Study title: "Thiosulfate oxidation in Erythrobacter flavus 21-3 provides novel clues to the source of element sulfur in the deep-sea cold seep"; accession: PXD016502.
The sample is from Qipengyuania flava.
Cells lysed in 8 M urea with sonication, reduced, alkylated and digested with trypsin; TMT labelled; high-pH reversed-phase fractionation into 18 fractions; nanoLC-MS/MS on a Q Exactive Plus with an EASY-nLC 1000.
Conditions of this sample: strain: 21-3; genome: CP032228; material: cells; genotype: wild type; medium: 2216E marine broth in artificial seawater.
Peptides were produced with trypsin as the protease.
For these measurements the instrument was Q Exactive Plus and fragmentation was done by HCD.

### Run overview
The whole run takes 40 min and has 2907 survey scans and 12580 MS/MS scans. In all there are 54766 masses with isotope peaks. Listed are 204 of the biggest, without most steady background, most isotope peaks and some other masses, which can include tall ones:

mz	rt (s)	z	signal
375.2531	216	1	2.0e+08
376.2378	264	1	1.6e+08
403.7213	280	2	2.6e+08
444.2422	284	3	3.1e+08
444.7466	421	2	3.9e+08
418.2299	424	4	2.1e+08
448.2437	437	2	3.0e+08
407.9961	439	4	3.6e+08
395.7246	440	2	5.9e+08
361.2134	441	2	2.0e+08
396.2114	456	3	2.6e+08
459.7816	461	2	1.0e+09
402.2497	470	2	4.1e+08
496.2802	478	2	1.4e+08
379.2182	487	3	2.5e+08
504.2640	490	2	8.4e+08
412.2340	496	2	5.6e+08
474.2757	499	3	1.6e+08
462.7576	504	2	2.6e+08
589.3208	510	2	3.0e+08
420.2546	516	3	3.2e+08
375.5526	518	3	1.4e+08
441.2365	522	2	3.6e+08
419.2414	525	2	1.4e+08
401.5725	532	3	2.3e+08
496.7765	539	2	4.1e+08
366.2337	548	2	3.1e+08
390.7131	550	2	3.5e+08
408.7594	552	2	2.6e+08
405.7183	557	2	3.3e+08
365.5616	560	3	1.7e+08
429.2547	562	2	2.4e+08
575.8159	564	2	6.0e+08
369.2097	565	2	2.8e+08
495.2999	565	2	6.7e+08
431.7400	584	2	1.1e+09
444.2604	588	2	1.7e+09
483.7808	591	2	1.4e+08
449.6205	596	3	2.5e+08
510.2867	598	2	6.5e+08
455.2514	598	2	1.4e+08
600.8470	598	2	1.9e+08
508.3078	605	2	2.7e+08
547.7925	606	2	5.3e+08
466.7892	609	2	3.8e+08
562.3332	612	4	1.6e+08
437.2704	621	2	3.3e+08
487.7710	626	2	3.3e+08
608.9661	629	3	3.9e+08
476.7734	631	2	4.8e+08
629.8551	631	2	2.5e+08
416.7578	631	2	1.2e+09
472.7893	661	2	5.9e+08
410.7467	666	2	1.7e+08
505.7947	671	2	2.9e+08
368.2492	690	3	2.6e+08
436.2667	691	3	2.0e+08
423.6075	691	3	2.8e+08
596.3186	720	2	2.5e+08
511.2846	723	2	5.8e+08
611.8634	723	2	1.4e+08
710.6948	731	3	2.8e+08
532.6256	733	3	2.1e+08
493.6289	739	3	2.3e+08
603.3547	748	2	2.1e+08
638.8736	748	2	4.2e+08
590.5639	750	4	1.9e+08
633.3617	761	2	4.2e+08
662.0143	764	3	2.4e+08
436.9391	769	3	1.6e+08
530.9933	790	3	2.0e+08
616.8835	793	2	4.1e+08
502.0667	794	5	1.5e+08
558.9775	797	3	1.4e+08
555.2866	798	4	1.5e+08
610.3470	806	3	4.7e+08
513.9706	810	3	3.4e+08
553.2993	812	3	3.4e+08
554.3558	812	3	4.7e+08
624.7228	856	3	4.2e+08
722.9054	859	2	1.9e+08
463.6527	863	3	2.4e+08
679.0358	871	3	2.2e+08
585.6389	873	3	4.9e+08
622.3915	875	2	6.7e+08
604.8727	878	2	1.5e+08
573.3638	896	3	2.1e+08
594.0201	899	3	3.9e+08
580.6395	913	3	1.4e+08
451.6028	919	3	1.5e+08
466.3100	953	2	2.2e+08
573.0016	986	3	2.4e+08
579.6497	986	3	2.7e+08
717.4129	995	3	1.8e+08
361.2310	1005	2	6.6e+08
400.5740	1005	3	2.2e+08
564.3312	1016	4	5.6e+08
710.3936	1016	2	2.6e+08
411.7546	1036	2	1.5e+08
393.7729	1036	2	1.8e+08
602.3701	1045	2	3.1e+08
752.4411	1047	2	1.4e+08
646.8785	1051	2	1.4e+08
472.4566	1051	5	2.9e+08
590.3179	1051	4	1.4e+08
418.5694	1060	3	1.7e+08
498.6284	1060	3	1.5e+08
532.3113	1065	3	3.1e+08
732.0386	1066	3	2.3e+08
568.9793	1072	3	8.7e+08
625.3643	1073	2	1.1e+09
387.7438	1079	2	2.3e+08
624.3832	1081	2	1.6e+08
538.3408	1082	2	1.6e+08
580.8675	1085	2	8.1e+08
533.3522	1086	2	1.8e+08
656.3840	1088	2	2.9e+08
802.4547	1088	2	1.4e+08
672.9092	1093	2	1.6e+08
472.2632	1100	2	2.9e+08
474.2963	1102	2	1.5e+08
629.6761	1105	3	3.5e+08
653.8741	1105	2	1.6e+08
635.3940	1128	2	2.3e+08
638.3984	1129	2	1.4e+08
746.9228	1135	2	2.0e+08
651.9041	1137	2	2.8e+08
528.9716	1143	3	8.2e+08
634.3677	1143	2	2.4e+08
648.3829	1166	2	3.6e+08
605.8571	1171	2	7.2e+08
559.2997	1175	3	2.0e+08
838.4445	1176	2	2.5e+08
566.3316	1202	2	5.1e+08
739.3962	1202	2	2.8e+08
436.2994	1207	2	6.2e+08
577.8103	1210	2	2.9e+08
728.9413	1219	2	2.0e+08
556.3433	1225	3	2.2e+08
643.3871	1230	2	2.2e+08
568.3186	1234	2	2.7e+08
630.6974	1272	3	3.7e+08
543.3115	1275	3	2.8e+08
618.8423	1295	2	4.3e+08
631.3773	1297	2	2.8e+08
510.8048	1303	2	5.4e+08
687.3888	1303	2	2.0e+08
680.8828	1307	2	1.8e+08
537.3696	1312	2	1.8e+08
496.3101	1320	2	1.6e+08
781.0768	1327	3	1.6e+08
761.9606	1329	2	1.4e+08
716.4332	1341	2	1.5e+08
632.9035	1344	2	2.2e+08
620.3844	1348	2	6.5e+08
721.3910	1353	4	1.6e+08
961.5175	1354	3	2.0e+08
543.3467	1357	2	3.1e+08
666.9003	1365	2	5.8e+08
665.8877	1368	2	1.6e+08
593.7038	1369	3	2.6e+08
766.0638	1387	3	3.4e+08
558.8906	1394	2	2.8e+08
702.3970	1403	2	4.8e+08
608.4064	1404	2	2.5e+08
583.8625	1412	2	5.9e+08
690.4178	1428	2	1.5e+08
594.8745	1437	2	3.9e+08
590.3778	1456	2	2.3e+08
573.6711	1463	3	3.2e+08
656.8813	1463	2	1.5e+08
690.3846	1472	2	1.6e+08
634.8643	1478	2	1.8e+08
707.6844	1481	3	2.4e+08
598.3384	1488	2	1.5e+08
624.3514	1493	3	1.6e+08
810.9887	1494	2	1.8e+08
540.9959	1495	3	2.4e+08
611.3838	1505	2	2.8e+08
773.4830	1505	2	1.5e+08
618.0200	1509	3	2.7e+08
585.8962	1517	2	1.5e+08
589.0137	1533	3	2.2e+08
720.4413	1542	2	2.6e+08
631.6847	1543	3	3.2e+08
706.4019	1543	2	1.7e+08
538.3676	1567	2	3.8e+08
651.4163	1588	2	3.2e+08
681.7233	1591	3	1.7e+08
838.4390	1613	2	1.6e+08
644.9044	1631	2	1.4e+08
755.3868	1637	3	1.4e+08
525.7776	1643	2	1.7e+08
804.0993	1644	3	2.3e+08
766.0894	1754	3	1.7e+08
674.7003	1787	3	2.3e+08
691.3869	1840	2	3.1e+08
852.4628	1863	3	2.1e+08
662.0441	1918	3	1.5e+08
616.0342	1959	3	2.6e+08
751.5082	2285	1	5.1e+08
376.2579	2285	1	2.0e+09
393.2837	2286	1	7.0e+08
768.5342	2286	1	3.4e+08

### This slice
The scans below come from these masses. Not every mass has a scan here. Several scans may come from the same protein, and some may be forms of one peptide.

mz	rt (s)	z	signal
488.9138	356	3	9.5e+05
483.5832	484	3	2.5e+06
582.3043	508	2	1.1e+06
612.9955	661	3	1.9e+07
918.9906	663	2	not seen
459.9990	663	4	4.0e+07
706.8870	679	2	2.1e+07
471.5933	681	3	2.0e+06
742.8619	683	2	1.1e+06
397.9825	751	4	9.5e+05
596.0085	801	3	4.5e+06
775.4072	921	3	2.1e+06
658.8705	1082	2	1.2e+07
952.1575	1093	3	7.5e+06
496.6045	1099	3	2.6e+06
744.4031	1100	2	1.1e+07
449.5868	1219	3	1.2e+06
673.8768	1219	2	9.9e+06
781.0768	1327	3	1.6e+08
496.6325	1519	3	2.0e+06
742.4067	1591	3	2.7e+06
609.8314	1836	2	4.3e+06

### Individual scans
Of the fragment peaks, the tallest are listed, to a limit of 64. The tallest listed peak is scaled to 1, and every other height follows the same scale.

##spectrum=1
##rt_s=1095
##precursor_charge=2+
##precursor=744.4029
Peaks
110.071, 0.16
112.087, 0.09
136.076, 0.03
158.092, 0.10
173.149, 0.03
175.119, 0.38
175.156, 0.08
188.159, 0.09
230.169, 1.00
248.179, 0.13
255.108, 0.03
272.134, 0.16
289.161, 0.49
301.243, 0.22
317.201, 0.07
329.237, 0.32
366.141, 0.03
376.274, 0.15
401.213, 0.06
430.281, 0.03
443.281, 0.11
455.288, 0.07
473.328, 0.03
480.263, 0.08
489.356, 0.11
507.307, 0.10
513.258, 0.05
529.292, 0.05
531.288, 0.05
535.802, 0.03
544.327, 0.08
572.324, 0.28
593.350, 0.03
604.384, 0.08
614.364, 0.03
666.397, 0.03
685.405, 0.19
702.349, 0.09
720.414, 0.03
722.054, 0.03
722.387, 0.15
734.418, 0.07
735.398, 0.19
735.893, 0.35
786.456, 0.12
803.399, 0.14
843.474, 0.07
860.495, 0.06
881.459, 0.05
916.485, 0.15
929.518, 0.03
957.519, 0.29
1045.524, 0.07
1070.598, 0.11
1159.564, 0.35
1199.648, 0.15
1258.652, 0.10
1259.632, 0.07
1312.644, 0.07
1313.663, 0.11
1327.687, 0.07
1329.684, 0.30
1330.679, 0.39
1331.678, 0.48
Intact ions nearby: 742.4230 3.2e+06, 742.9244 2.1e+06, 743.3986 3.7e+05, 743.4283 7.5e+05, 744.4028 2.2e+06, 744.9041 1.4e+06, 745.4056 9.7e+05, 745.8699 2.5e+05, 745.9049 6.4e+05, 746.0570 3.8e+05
Shortlist:
1. [TMT6plex]-VNELTGNLENR, very strong
Assignments: 230.169 is cleaved tag, 289.161 is y2, 175.119 is y1, 1159.564 is y10, 735.893 is precursor-NH3++, 329.237 is b1, 957.519 is b7, 572.324 is b3, 301.243 is a1, 685.405 is b4, 735.398 is precursor-H2O++, 272.134 is y2-NH3, 1199.648 is b9, 916.485 is y8, 803.399 is y7, 786.456 is b5, 1070.598 is b8, 443.281 is b2, 158.092 is y1-NH3, 112.087 is imm. R-NH3, 702.349 is y6, 544.327 is a3, 843.474 is b6, 1045.524 is y9, 531.288 is y4, 929.518 is a7

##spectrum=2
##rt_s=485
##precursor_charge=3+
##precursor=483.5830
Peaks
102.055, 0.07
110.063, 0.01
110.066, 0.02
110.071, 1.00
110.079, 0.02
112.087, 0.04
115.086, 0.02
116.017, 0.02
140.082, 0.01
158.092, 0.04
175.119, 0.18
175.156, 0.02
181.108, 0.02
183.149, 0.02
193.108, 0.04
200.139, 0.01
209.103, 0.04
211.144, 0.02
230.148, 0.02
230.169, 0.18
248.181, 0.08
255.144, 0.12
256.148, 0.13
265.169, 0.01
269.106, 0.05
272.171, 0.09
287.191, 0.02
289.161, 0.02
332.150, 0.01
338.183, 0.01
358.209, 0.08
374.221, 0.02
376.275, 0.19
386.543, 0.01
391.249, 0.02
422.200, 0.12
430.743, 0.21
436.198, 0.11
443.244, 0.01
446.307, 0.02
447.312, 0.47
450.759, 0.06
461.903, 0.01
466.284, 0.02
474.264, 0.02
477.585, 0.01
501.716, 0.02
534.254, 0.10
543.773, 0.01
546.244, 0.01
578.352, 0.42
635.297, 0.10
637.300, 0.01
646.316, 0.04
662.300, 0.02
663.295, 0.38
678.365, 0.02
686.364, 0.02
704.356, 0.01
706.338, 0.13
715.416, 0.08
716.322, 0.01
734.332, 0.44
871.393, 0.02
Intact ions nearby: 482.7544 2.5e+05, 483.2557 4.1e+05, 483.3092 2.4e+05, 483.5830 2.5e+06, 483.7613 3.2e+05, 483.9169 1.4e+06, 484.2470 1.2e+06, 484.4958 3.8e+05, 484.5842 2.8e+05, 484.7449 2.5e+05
Shortlist:
1. [TMT6plex]-GSC[Carbamidomethyl]EAHMAK[TMT6plex], very strong
Assignments: 110.071 is imm. H, 447.312 is y2, 734.332 is b5, 578.352 is y3, 663.295 is b4, 376.275 is y1, 230.169 is cleaved tag, 706.338 is a5, 436.198 is b6++, 534.254 is b3, 635.297 is a4, 358.209 is y4++, 715.416 is y4, 102.055 is imm. E, 269.106 is HM internal, 209.103 is AH internal, 374.221 is b2, 287.191 is b1, 181.108 is AH-CO internal, 501.716 is b7++, 871.393 is b6, 716.322 is b5-H2O, 477.585 is precursor-H2O+++

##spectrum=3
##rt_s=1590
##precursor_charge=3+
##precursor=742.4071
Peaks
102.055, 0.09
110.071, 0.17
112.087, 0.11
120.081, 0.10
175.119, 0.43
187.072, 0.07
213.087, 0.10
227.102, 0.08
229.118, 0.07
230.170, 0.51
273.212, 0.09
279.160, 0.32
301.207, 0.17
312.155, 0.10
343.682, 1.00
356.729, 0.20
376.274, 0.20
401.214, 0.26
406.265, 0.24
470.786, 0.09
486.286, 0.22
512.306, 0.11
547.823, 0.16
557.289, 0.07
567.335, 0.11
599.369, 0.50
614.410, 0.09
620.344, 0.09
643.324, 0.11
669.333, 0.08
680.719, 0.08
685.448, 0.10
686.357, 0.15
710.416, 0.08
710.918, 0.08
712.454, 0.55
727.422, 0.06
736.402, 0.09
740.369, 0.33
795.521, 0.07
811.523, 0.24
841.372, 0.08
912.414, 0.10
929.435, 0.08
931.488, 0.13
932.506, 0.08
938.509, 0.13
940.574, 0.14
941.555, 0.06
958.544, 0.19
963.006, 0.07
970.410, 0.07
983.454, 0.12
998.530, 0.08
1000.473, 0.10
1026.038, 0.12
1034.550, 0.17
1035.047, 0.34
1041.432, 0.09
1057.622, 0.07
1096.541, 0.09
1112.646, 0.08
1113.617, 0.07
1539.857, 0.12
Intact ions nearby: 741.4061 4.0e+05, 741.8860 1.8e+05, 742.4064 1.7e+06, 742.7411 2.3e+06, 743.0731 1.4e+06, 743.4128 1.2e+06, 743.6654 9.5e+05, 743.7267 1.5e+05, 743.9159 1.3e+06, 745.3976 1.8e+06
Shortlist:
1. [TMT6plex]-AGQLLVETALAAGDERPER, very strong
Assignments: 343.682 is y5++, 712.454 is b5, 230.170 is cleaved tag, 599.369 is b4, 175.119 is y1, 279.160 is y4++, 401.214 is y3, 811.523 is b6, 486.286 is b3, 301.207 is b1, 686.357 is y5, 940.574 is b7, 983.454 is y9-NH3, 1539.857 is b14, 643.324 is y12++, 112.087 is imm. R-NH3, 912.414 is y8-NH3, 1000.473 is y9, 102.055 is imm. E, 273.212 is a1, 1096.541 is y10-NH3, 736.402 is precursor-H2O+++, 669.333 is y5-NH3, 929.435 is y8, 1112.646 is b9, 841.372 is y7-NH3, 227.102 is PE internal, 557.289 is y10++, 229.118 is VE internal, 963.006 is y18++

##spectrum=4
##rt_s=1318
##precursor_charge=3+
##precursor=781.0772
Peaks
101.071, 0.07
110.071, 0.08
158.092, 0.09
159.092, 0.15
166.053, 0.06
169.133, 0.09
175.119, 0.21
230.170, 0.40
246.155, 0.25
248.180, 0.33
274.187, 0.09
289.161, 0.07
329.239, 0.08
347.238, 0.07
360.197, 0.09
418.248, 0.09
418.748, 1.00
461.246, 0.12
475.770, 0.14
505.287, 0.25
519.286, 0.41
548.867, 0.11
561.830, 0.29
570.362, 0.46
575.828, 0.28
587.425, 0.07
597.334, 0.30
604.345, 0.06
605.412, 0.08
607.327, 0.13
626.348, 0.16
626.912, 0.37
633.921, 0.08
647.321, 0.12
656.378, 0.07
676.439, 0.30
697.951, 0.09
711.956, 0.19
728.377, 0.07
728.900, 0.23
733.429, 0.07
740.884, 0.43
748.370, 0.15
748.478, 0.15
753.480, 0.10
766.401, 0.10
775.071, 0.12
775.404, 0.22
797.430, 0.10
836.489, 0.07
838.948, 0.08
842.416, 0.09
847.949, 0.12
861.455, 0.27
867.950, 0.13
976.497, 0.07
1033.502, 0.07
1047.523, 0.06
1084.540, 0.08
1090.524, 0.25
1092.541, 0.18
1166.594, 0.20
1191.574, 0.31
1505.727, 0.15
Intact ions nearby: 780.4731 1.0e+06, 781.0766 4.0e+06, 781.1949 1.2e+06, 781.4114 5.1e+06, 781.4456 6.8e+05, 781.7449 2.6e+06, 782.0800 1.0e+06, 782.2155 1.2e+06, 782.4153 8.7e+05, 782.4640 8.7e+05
Shortlist: no peptide assigned

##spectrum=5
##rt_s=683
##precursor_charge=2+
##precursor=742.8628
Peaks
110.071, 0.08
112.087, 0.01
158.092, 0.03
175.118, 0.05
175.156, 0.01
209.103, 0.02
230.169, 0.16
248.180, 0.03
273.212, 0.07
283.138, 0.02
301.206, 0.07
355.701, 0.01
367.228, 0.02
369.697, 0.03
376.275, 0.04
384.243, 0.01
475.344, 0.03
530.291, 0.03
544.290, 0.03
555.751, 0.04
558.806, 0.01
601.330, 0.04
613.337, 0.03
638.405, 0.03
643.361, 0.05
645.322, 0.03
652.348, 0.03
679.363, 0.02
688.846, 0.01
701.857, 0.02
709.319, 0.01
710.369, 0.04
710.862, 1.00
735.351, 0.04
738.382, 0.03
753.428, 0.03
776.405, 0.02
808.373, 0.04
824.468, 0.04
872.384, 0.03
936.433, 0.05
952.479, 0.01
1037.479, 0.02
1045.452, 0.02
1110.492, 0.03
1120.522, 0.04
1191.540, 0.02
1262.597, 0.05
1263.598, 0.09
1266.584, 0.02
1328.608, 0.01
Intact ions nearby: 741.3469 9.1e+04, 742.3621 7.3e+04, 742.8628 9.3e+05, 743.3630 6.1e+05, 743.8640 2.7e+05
Shortlist:
1. [TMT6plex]-AM[Oxidation]TC[Carbamidomethyl]YPANVGR, strong
Assignments: 710.862 is precursor-CH4SO++, 230.169 is cleaved tag, 273.212 is a1, 301.206 is b1, 175.118 is y1, 936.433 is y8, 1120.522 is y10-CH4SO, 613.337 is y6, 872.384 is b5, 645.322 is b4-CH4SO, 158.092 is y1-NH3, 1037.479 is y9, 776.405 is y7, 112.087 is imm. R-NH3, 384.243 is b2-CH4SO, 709.319 is b4

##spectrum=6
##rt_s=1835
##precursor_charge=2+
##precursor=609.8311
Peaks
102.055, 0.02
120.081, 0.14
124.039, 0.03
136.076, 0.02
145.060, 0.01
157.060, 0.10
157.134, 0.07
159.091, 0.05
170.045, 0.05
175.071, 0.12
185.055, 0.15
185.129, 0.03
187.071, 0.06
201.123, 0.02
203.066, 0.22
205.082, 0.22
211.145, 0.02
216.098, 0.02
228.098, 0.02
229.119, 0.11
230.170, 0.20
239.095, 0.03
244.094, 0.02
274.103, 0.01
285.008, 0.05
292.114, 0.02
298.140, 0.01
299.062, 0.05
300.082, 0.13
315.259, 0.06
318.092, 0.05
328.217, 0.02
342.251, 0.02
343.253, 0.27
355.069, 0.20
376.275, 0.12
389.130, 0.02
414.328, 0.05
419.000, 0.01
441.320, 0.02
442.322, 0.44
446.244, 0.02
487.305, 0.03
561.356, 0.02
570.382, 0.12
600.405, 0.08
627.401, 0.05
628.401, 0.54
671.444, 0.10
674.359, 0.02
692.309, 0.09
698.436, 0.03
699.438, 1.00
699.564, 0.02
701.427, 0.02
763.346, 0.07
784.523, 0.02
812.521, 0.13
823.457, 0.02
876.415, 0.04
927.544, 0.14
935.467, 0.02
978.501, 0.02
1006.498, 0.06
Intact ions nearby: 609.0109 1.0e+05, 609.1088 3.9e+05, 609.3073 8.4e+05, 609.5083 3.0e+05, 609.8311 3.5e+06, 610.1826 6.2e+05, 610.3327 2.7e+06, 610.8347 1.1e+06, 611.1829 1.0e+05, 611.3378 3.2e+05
Shortlist:
1. [TMT6plex]-LVWAIDSDA, very strong
Assignments: 699.438 is b4, 628.401 is b3, 442.322 is b2, 343.253 is b1, 205.082 is y2, 203.066 is DS internal, 230.170 is cleaved tag, 185.055 is DS-H2O internal, 927.544 is b6, 300.082 is DSD-H2O internal, 812.521 is b5, 175.071 is DS-CO internal, 229.119 is ID internal, 671.444 is a4, 600.405 is a3, 157.134 is AI-CO internal, 315.259 is a1, 187.071 is y2-H2O, 318.092 is DSD internal, 159.091 is imm. W, 414.328 is a2, 876.415 is y8, 185.129 is AI internal, 389.130 is y4-H2O, 292.114 is y3, 201.123 is ID-CO internal, 784.523 is a5, 274.103 is y3-H2O

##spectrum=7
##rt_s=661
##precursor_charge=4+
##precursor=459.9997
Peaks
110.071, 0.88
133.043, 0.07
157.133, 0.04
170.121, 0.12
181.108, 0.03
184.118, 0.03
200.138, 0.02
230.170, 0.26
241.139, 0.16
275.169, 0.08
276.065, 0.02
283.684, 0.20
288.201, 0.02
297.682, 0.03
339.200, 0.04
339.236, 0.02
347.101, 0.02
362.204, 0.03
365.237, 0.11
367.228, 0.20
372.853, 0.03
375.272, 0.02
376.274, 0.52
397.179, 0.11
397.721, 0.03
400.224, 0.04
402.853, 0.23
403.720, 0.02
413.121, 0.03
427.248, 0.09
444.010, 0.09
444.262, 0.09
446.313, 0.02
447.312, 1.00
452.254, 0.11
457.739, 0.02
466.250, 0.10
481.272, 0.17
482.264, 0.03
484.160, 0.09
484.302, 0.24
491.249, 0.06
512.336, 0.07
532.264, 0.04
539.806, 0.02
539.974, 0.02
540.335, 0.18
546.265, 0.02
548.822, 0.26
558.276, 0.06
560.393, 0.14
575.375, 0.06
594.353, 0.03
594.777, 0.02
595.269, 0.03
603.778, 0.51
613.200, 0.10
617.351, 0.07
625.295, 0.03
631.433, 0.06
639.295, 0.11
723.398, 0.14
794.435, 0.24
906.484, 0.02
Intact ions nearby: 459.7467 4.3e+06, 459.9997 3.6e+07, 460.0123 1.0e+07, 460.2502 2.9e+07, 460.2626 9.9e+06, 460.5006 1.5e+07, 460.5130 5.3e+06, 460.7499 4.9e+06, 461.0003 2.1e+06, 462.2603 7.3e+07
Shortlist:
1. [TMT6plex]-HNIEAHC[Carbamidomethyl]DALAK[TMT6plex], very strong
Assignments: 447.312 is y2, 110.071 is imm. H, 376.274 is y1, 603.778 is b8++, 230.170 is cleaved tag, 794.435 is b5, 402.853 is b8+++, 367.228 is b1, 481.272 is b2, 241.139 is b2++, 560.393 is y3, 723.398 is b4, 639.295 is b9++, 466.250 is b6++, 484.160 is AHC[Carbamidomethyl]D internal, 133.043 is imm. C(cam), 631.433 is y4, 595.269 is b8-NH3++, 362.204 is b4++, 413.121 is HC[Carbamidomethyl]D internal, 594.353 is b3, 184.118 is b1++, 297.682 is b3++, 397.721 is b5++, 546.265 is b7++, 347.101 is C[Carbamidomethyl]DA internal, 594.777 is b8-H2O++, 276.065 is C[Carbamidomethyl]D internal, 906.484 is y6, 339.236 is a1, 457.739 is b6-NH3++

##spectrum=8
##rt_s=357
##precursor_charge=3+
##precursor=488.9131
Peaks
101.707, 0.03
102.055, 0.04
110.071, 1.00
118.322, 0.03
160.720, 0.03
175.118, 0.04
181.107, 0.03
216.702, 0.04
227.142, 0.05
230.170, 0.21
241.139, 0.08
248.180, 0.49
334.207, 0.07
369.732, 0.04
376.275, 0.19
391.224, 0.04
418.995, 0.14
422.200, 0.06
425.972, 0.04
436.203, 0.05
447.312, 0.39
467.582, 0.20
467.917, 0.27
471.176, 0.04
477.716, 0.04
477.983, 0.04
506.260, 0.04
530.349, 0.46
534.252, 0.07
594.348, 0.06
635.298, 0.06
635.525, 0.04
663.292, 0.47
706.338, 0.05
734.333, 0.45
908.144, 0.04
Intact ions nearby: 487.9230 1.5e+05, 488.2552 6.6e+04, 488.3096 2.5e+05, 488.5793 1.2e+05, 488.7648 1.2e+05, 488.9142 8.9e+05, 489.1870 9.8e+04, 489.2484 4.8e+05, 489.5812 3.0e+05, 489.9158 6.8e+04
Against scan 2, the neutral mass is about 15.99 Da heavier. Shared peaks include that scan's b3, b4, b5, b6++, y1 and y2. Shifted by that mass: scan 2's y3 to 594.348.
Shortlist:
1. [TMT6plex]-GSC[Carbamidomethyl]EAHM[Oxidation]AK[TMT6plex], very strong
Assignments: 110.071 is imm. H, 663.292 is b4, 530.349 is y3-CH4SO, 734.333 is b5, 447.312 is y2, 467.917 is precursor-CH4SO+++ M+1, 230.170 is cleaved tag, 467.582 is precursor-CH4SO+++, 376.275 is y1, 534.252 is b3, 635.298 is a4, 594.348 is y3, 706.338 is a5, 436.203 is b6++, 102.055 is imm. E, 506.260 is a3

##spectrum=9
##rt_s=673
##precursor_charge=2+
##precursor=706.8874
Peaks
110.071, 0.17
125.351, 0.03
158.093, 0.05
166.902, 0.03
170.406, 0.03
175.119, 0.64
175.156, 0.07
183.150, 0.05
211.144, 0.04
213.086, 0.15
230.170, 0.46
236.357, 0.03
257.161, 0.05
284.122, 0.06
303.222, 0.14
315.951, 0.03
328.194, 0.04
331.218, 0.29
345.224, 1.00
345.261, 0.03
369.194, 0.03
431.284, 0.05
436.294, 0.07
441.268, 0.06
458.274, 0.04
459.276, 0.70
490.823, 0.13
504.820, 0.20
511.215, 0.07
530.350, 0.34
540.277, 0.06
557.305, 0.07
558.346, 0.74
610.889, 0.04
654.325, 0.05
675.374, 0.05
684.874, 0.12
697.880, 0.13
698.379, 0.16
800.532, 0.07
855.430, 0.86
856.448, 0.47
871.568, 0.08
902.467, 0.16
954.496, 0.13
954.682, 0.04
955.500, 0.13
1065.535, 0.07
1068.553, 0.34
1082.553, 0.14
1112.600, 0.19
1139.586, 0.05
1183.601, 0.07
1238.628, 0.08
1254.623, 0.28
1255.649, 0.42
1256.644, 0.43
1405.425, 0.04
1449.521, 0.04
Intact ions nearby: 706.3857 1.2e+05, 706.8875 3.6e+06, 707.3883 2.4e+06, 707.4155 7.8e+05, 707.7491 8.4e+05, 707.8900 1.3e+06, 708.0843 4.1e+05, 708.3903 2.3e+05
Shortlist:
1. [TMT6plex]-TQVPSNPDAVR, very strong
Assignments: 345.224 is y3, 855.430 is y8, 558.346 is b3, 459.276 is b2, 175.119 is y1, 230.170 is cleaved tag, 530.350 is a3, 1068.553 is b8, 331.218 is b1, 698.379 is precursor-NH3++, 213.086 is PD internal, 1082.553 is y10, 303.222 is a1, 955.500 is y9 M+1, 697.880 is precursor-H2O++, 954.496 is y9, 1065.535 is y10-NH3, 511.215 is PSNPD internal, 557.305 is y5, 540.277 is y5-NH3, 284.122 is PDA internal, 441.268 is b2-H2O, 158.093 is y1-NH3, 654.325 is y6-NH3, 257.161 is y2-NH3, 1139.586 is b9, 431.284 is a2, 328.194 is y3-NH3

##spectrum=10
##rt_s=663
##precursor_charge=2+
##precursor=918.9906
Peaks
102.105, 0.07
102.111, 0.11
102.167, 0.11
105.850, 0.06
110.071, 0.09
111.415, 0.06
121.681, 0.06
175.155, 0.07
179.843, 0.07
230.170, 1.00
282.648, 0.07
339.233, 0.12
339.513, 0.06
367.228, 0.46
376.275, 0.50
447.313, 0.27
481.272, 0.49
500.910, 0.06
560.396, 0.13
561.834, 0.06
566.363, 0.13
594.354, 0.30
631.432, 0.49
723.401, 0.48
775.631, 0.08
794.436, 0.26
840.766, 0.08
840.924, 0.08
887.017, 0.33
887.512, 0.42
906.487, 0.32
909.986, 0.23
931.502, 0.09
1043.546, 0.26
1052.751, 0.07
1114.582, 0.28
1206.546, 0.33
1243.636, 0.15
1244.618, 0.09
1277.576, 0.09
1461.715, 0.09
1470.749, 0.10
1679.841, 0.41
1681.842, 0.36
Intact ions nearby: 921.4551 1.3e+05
The same neutral mass as scan 7, in a different charge state and at about the same time. The peaks in common include scan 7's b3, b4, b5, y1, y2, y3, y4 and y6.
Shortlist:
1. [TMT6plex]-HNIEAHC[Carbamidomethyl]DALAK[TMT6plex], very strong
Assignments: 230.170 is cleaved tag, 376.275 is y1, 631.432 is y4, 481.272 is b2, 723.401 is b4, 367.228 is b1, 1206.546 is b8, 906.487 is y6, 594.354 is b3, 1114.582 is y8, 447.313 is y2, 1043.546 is y7, 794.436 is b5, 909.986 is precursor-H2O++, 1243.636 is y9, 560.396 is y3, 566.363 is a3, 339.233 is a1, 1470.749 is y11, 1277.576 is b9, 1461.715 is b11, 931.502 is b6, 110.071 is imm. H

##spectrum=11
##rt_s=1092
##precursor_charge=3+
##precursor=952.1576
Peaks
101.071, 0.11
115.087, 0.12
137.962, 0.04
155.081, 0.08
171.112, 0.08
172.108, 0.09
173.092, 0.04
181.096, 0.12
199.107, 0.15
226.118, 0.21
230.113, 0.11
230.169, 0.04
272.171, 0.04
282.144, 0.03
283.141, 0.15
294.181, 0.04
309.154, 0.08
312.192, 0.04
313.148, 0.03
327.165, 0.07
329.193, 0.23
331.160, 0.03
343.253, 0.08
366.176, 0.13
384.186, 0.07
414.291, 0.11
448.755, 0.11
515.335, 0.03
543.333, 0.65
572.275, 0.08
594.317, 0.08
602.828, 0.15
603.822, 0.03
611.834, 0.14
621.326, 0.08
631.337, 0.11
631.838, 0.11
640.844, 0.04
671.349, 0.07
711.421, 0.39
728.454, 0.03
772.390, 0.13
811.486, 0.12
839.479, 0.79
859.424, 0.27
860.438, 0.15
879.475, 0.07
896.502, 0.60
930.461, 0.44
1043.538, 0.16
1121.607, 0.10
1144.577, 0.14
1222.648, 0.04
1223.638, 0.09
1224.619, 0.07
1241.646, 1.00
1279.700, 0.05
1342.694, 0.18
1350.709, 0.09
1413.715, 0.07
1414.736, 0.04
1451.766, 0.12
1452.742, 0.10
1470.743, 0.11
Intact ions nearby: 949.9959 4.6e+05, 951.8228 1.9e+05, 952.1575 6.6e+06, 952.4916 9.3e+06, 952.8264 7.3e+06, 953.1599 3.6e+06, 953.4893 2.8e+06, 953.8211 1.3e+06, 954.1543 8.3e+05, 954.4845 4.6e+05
Shortlist: no confident match

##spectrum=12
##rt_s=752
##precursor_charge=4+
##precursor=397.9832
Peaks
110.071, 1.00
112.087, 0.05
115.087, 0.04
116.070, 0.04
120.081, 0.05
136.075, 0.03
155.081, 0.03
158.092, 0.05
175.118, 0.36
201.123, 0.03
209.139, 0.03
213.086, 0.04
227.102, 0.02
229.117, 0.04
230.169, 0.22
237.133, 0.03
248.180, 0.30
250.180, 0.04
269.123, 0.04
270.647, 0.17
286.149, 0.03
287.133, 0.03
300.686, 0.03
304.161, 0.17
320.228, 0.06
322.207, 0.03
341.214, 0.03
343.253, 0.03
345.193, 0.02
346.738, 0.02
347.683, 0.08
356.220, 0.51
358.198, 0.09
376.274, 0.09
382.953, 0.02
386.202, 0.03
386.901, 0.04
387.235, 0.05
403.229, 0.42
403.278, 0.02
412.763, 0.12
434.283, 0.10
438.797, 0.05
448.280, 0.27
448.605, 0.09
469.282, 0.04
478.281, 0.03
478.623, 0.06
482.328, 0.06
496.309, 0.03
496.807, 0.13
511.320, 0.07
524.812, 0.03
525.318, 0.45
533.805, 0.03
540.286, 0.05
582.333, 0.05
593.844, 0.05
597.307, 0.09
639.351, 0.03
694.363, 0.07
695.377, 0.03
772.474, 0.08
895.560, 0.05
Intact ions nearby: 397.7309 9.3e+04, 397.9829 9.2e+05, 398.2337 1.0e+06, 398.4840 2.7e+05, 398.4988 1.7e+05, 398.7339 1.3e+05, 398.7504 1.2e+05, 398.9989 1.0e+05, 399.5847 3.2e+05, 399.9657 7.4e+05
Shortlist:
1. [TMT6plex]-LRPDLAPGHVER, very strong
Assignments: 110.071 is imm. H, 356.220 is b4++, 525.318 is b8++, 403.229 is y3, 175.118 is y1, 448.280 is b6++, 230.169 is cleaved tag, 270.647 is y4++, 304.161 is y2, 496.807 is b7++, 412.763 is b5++, 597.307 is y5, 347.683 is y6++, 694.363 is y6, 482.328 is b2-NH3, 540.286 is y4, 895.560 is b6, 112.087 is imm. R-NH3, 158.092 is y1-NH3, 593.844 is b9++, 213.086 is PD internal, 250.180 is b2++, 229.117 is DL internal, 201.123 is DL-CO internal, 209.139 is HV-CO internal, 343.253 is b1, 286.149 is y2-H2O, 287.133 is y2-NH3, 237.133 is HV internal, 386.202 is y3-NH3, 155.081 is PG internal

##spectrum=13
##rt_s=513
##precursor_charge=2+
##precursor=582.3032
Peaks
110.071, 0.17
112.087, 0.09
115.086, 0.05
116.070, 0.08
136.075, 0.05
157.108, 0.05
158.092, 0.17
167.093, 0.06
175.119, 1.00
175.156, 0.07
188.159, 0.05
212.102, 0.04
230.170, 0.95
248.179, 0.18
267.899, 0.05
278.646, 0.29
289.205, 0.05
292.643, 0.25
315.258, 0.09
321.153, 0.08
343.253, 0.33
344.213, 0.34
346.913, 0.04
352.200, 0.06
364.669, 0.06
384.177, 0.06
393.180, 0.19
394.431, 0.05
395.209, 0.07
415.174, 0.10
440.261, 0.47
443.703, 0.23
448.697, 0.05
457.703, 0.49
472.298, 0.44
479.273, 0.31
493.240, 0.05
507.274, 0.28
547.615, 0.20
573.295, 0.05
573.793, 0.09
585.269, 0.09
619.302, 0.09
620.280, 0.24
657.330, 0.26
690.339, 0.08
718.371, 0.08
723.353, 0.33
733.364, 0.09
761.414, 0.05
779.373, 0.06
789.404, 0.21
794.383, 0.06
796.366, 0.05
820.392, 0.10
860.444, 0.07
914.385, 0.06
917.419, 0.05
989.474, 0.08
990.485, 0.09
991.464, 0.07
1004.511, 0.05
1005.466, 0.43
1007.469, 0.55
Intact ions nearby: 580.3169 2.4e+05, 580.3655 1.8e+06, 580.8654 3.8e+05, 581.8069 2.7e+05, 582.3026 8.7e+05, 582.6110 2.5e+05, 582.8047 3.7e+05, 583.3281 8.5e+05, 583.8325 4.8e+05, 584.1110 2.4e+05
Shortlist:
1. [TMT6plex]-NYPNAAER, very strong
Assignments: 175.119 is y1, 230.170 is cleaved tag, 344.213 is b1, 507.274 is b2, 657.330 is y6, 789.404 is b5, 158.092 is y1-NH3, 820.392 is y7, 990.485 is b7 M+1, 573.793 is precursor-NH3++, 112.087 is imm. R-NH3, 718.371 is b4, 989.474 is b7, 860.444 is b6, 761.414 is a5, 573.295 is precursor-H2O++, 157.108 is y1-H2O, 136.075 is imm. Y

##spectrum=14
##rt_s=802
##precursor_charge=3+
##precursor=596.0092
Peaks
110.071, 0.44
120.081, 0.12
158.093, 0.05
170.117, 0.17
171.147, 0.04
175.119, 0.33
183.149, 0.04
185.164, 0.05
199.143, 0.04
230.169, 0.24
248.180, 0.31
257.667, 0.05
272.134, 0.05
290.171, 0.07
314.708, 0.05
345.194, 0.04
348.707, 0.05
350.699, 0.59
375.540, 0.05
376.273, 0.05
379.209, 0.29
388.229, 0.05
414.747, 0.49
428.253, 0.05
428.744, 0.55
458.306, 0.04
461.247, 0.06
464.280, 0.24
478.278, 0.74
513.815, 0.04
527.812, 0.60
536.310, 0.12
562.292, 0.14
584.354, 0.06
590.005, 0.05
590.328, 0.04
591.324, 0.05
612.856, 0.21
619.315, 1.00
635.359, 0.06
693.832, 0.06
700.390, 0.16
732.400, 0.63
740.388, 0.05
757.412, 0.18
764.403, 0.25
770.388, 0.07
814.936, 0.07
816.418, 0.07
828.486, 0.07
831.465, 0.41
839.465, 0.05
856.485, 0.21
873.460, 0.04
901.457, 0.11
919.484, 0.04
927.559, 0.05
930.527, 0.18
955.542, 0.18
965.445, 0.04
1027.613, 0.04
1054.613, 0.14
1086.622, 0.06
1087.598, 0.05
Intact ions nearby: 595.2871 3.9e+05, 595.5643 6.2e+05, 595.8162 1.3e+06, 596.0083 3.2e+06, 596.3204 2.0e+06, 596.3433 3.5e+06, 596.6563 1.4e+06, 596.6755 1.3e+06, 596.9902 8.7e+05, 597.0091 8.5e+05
Shortlist:
1. [TMT6plex]-RQADGVVVIGTATNR, very strong
Assignments: 619.315 is y6, 478.278 is b7++, 732.400 is y7, 527.812 is b8++, 350.699 is b4++, 428.744 is b6++, 831.465 is y8, 175.119 is y1, 379.209 is b5++, 230.169 is cleaved tag, 856.485 is b6, 955.542 is b7, 930.527 is y9, 757.412 is b5, 700.390 is b4, 562.292 is y5, 1054.613 is b8, 828.486 is a6, 584.354 is b9++, 1086.622 is y11, 461.247 is y4, 590.005 is precursor-H2O+++, 158.093 is y1-NH3, 257.667 is b2++, 740.388 is b5-NH3, 272.134 is y2-NH3, 927.559 is a7, 199.143 is VV internal, 171.147 is VV-CO internal, 590.328 is precursor-NH3+++

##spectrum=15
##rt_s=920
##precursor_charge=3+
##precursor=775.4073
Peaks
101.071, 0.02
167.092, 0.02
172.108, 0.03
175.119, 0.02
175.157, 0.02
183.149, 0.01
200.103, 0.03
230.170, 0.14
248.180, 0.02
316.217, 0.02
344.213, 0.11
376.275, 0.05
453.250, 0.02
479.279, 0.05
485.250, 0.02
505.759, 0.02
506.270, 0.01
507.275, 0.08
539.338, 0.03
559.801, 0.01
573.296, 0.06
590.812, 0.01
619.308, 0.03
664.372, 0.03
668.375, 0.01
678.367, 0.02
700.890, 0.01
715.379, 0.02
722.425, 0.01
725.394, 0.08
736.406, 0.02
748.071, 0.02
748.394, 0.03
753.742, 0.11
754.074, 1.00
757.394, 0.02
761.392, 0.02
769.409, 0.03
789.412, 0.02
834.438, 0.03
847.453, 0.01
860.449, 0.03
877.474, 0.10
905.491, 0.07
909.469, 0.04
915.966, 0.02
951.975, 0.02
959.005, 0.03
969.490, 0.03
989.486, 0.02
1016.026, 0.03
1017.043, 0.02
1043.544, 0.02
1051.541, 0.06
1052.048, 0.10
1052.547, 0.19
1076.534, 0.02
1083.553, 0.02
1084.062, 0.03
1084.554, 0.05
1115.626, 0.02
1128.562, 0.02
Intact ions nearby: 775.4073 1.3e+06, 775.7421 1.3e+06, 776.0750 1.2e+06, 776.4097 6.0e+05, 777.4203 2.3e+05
Against scan 13, this peptide measures about 1160.61 Da heavier. Recurring here: scan 13's b1, b2, b5, b6 and b7.
Shortlist:
1. [TMT6plex]-NYPNAAERPIPGM[Oxidation]EYK[TMT6plex], very strong
Assignments: 754.074 is precursor-CH4SO+++, 230.170 is cleaved tag, 344.213 is b1, 877.474 is y14-CH4SO++, 507.275 is b2, 905.491 is y6-CH4SO, 573.296 is b8++, 479.279 is a2, 376.275 is y1, 909.469 is y14++, 769.409 is precursor-H2O+++, 539.338 is y2, 860.449 is b6, 969.490 is y6, 453.250 is y6-CH4SO++, 485.250 is y6++, 1115.626 is y8-CH4SO, 1128.562 is b8-NH3, 316.217 is a1, 678.367 is b10++, 989.486 is b7, 789.412 is b5, 668.375 is y3

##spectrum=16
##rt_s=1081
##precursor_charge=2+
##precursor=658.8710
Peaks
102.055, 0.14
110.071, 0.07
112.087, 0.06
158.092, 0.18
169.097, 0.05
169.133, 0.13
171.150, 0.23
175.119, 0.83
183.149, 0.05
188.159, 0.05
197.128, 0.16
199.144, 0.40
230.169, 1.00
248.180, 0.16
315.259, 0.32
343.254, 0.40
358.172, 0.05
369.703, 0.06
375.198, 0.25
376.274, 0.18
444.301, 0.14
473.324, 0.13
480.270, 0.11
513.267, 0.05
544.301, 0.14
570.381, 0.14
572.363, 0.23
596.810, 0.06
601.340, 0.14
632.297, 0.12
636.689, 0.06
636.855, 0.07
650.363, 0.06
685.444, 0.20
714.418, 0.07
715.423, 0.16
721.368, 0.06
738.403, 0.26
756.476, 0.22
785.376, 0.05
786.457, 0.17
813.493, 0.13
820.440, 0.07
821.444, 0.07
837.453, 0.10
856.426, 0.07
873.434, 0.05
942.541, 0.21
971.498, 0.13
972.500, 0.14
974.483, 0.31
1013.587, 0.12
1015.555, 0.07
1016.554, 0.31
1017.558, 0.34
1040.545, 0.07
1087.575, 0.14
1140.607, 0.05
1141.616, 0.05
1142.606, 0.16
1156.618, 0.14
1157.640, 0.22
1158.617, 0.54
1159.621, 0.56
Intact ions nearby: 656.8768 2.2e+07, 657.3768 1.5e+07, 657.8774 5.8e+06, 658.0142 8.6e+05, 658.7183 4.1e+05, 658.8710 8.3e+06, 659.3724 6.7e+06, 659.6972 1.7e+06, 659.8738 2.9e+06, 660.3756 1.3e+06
Shortlist:
1. [TMT6plex]-LTQLAGEAER, very strong
Assignments: 230.169 is cleaved tag, 175.119 is y1, 343.254 is b1, 315.259 is a1, 974.483 is y9, 375.198 is y3, 572.363 is b3, 756.476 is b5, 942.541 is b7, 685.444 is b4, 158.092 is y1-NH3, 1142.606 is b9, 102.055 is imm. E, 444.301 is b2, 813.493 is b6, 632.297 is y6, 1013.587 is b8, 856.426 is y8-NH3, 112.087 is imm. R-NH3, 650.363 is precursor-NH3++, 358.172 is y3-NH3, 873.434 is y8

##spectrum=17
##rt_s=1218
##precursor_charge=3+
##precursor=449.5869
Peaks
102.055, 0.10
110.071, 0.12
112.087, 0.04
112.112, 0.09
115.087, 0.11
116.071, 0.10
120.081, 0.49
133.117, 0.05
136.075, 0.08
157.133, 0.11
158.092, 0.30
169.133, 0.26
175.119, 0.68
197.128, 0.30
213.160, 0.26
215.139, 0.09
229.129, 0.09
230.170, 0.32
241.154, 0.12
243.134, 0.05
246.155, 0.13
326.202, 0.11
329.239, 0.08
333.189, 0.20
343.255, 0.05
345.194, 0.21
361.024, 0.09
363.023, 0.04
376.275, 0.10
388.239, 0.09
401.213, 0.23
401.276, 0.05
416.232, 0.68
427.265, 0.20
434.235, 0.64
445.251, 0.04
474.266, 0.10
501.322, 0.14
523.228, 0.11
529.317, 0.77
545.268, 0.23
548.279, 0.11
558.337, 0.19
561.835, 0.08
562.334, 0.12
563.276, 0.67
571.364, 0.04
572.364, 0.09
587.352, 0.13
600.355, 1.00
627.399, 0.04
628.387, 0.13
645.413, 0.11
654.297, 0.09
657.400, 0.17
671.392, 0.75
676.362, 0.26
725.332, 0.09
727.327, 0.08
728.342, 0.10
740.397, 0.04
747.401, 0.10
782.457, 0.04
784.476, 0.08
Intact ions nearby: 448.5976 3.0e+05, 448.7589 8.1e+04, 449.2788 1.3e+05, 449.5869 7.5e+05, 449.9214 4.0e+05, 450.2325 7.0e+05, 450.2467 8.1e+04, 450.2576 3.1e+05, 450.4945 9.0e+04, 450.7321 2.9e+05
Shortlist:
1. [TMT6plex]-DAIAALETSAR, very strong
Assignments: 600.355 is b4, 529.317 is b3, 671.392 is b5, 175.119 is y1, 416.232 is b2, 563.276 is y5, 434.235 is y4, 230.170 is cleaved tag, 158.092 is y1-NH3, 676.362 is y6, 545.268 is y5-H2O, 345.194 is b1, 333.189 is y3, 501.322 is a3, 246.155 is y2, 747.401 is y7, 102.055 is imm. E, 388.239 is a2, 229.129 is y2-NH3, 215.139 is LE-CO internal, 572.364 is a4, 784.476 is b6, 243.134 is LE internal, 112.087 is imm. R-NH3

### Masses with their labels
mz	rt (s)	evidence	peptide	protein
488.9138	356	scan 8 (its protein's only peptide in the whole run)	[TMT6plex]-GSC[Carbamidomethyl]EAHM[Oxidation]AK[TMT6plex]	glyQ (rests on one peptide)
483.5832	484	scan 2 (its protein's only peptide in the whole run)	[TMT6plex]-GSC[Carbamidomethyl]EAHMAK[TMT6plex]	glyQ (rests on one peptide)
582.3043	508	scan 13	[TMT6plex]-NYPNAAER	Uncharacterized protein (A0A5P6N7U6)
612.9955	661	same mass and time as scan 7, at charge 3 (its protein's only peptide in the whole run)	[TMT6plex]-HNIEAHC[Carbamidomethyl]DALAK[TMT6plex]	rlmB (rests on one peptide)
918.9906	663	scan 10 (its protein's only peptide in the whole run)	[TMT6plex]-HNIEAHC[Carbamidomethyl]DALAK[TMT6plex]	rlmB (rests on one peptide)
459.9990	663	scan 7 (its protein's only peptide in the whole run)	[TMT6plex]-HNIEAHC[Carbamidomethyl]DALAK[TMT6plex]	rlmB (rests on one peptide)
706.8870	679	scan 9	[TMT6plex]-TQVPSNPDAVR	Thioredoxin peroxidase (A0A5P6NEN6)
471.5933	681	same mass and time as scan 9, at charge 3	[TMT6plex]-TQVPSNPDAVR	Thioredoxin peroxidase (A0A5P6NEN6)
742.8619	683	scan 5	[TMT6plex]-AM[Oxidation]TC[Carbamidomethyl]YPANVGR	Thioredoxin peroxidase (A0A5P6NEN6)
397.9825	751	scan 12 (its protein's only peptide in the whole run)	[TMT6plex]-LRPDLAPGHVER	Peptidyl-prolyl cis-trans isomerase (A0A222ETF7) (rests on one peptide)
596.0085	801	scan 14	[TMT6plex]-RQADGVVVIGTATNR	malR
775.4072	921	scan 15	[TMT6plex]-NYPNAAERPIPGM[Oxidation]EYK[TMT6plex]	Uncharacterized protein (A0A5P6N7U6)
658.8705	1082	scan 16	[TMT6plex]-LTQLAGEAER	ATPase (A0A5P6ND23)
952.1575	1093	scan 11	unlabelled	-
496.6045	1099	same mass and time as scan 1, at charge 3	[TMT6plex]-VNELTGNLENR	ATPase (A0A5P6ND23)
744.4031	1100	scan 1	[TMT6plex]-VNELTGNLENR	ATPase (A0A5P6ND23)
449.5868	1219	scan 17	[TMT6plex]-DAIAALETSAR	ATPase (A0A5P6ND23)
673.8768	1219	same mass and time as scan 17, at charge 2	[TMT6plex]-DAIAALETSAR	ATPase (A0A5P6ND23)
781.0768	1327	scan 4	unlabelled	-
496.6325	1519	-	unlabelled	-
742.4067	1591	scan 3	[TMT6plex]-AGQLLVETALAAGDERPER	malR
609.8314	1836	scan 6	[TMT6plex]-LVWAIDSDA	Uncharacterized protein (A0A5P6N7U6)

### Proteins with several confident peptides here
- Scans 1, 16 and 17: 3 peptides of ATPase (D0Y83_11360, A0A5P6ND23, Qipengyuania flava). These scans cover residues 401-410, 649-659 and 728-738 of its 874 residues.
- Scans 3 and 14: 2 peptides of LacI family transcriptional regulator (malR, A0A3T1CGD8, Qipengyuania flava). These scans cover residues 128-142 and 311-329 of its 342 residues.
- Scans 5 and 9: 2 peptides of Thioredoxin peroxidase (D0Y83_15235, A0A5P6NEN6, Qipengyuania flava). These scans cover residues 2-12 and 150-160 of its 223 residues.
- Scans 6, 13 and 15: 3 peptides of Uncharacterized protein (D0Y83_01360, A0A5P6N7U6, Qipengyuania flava). These scans cover residues 40-64 of its 183 residues.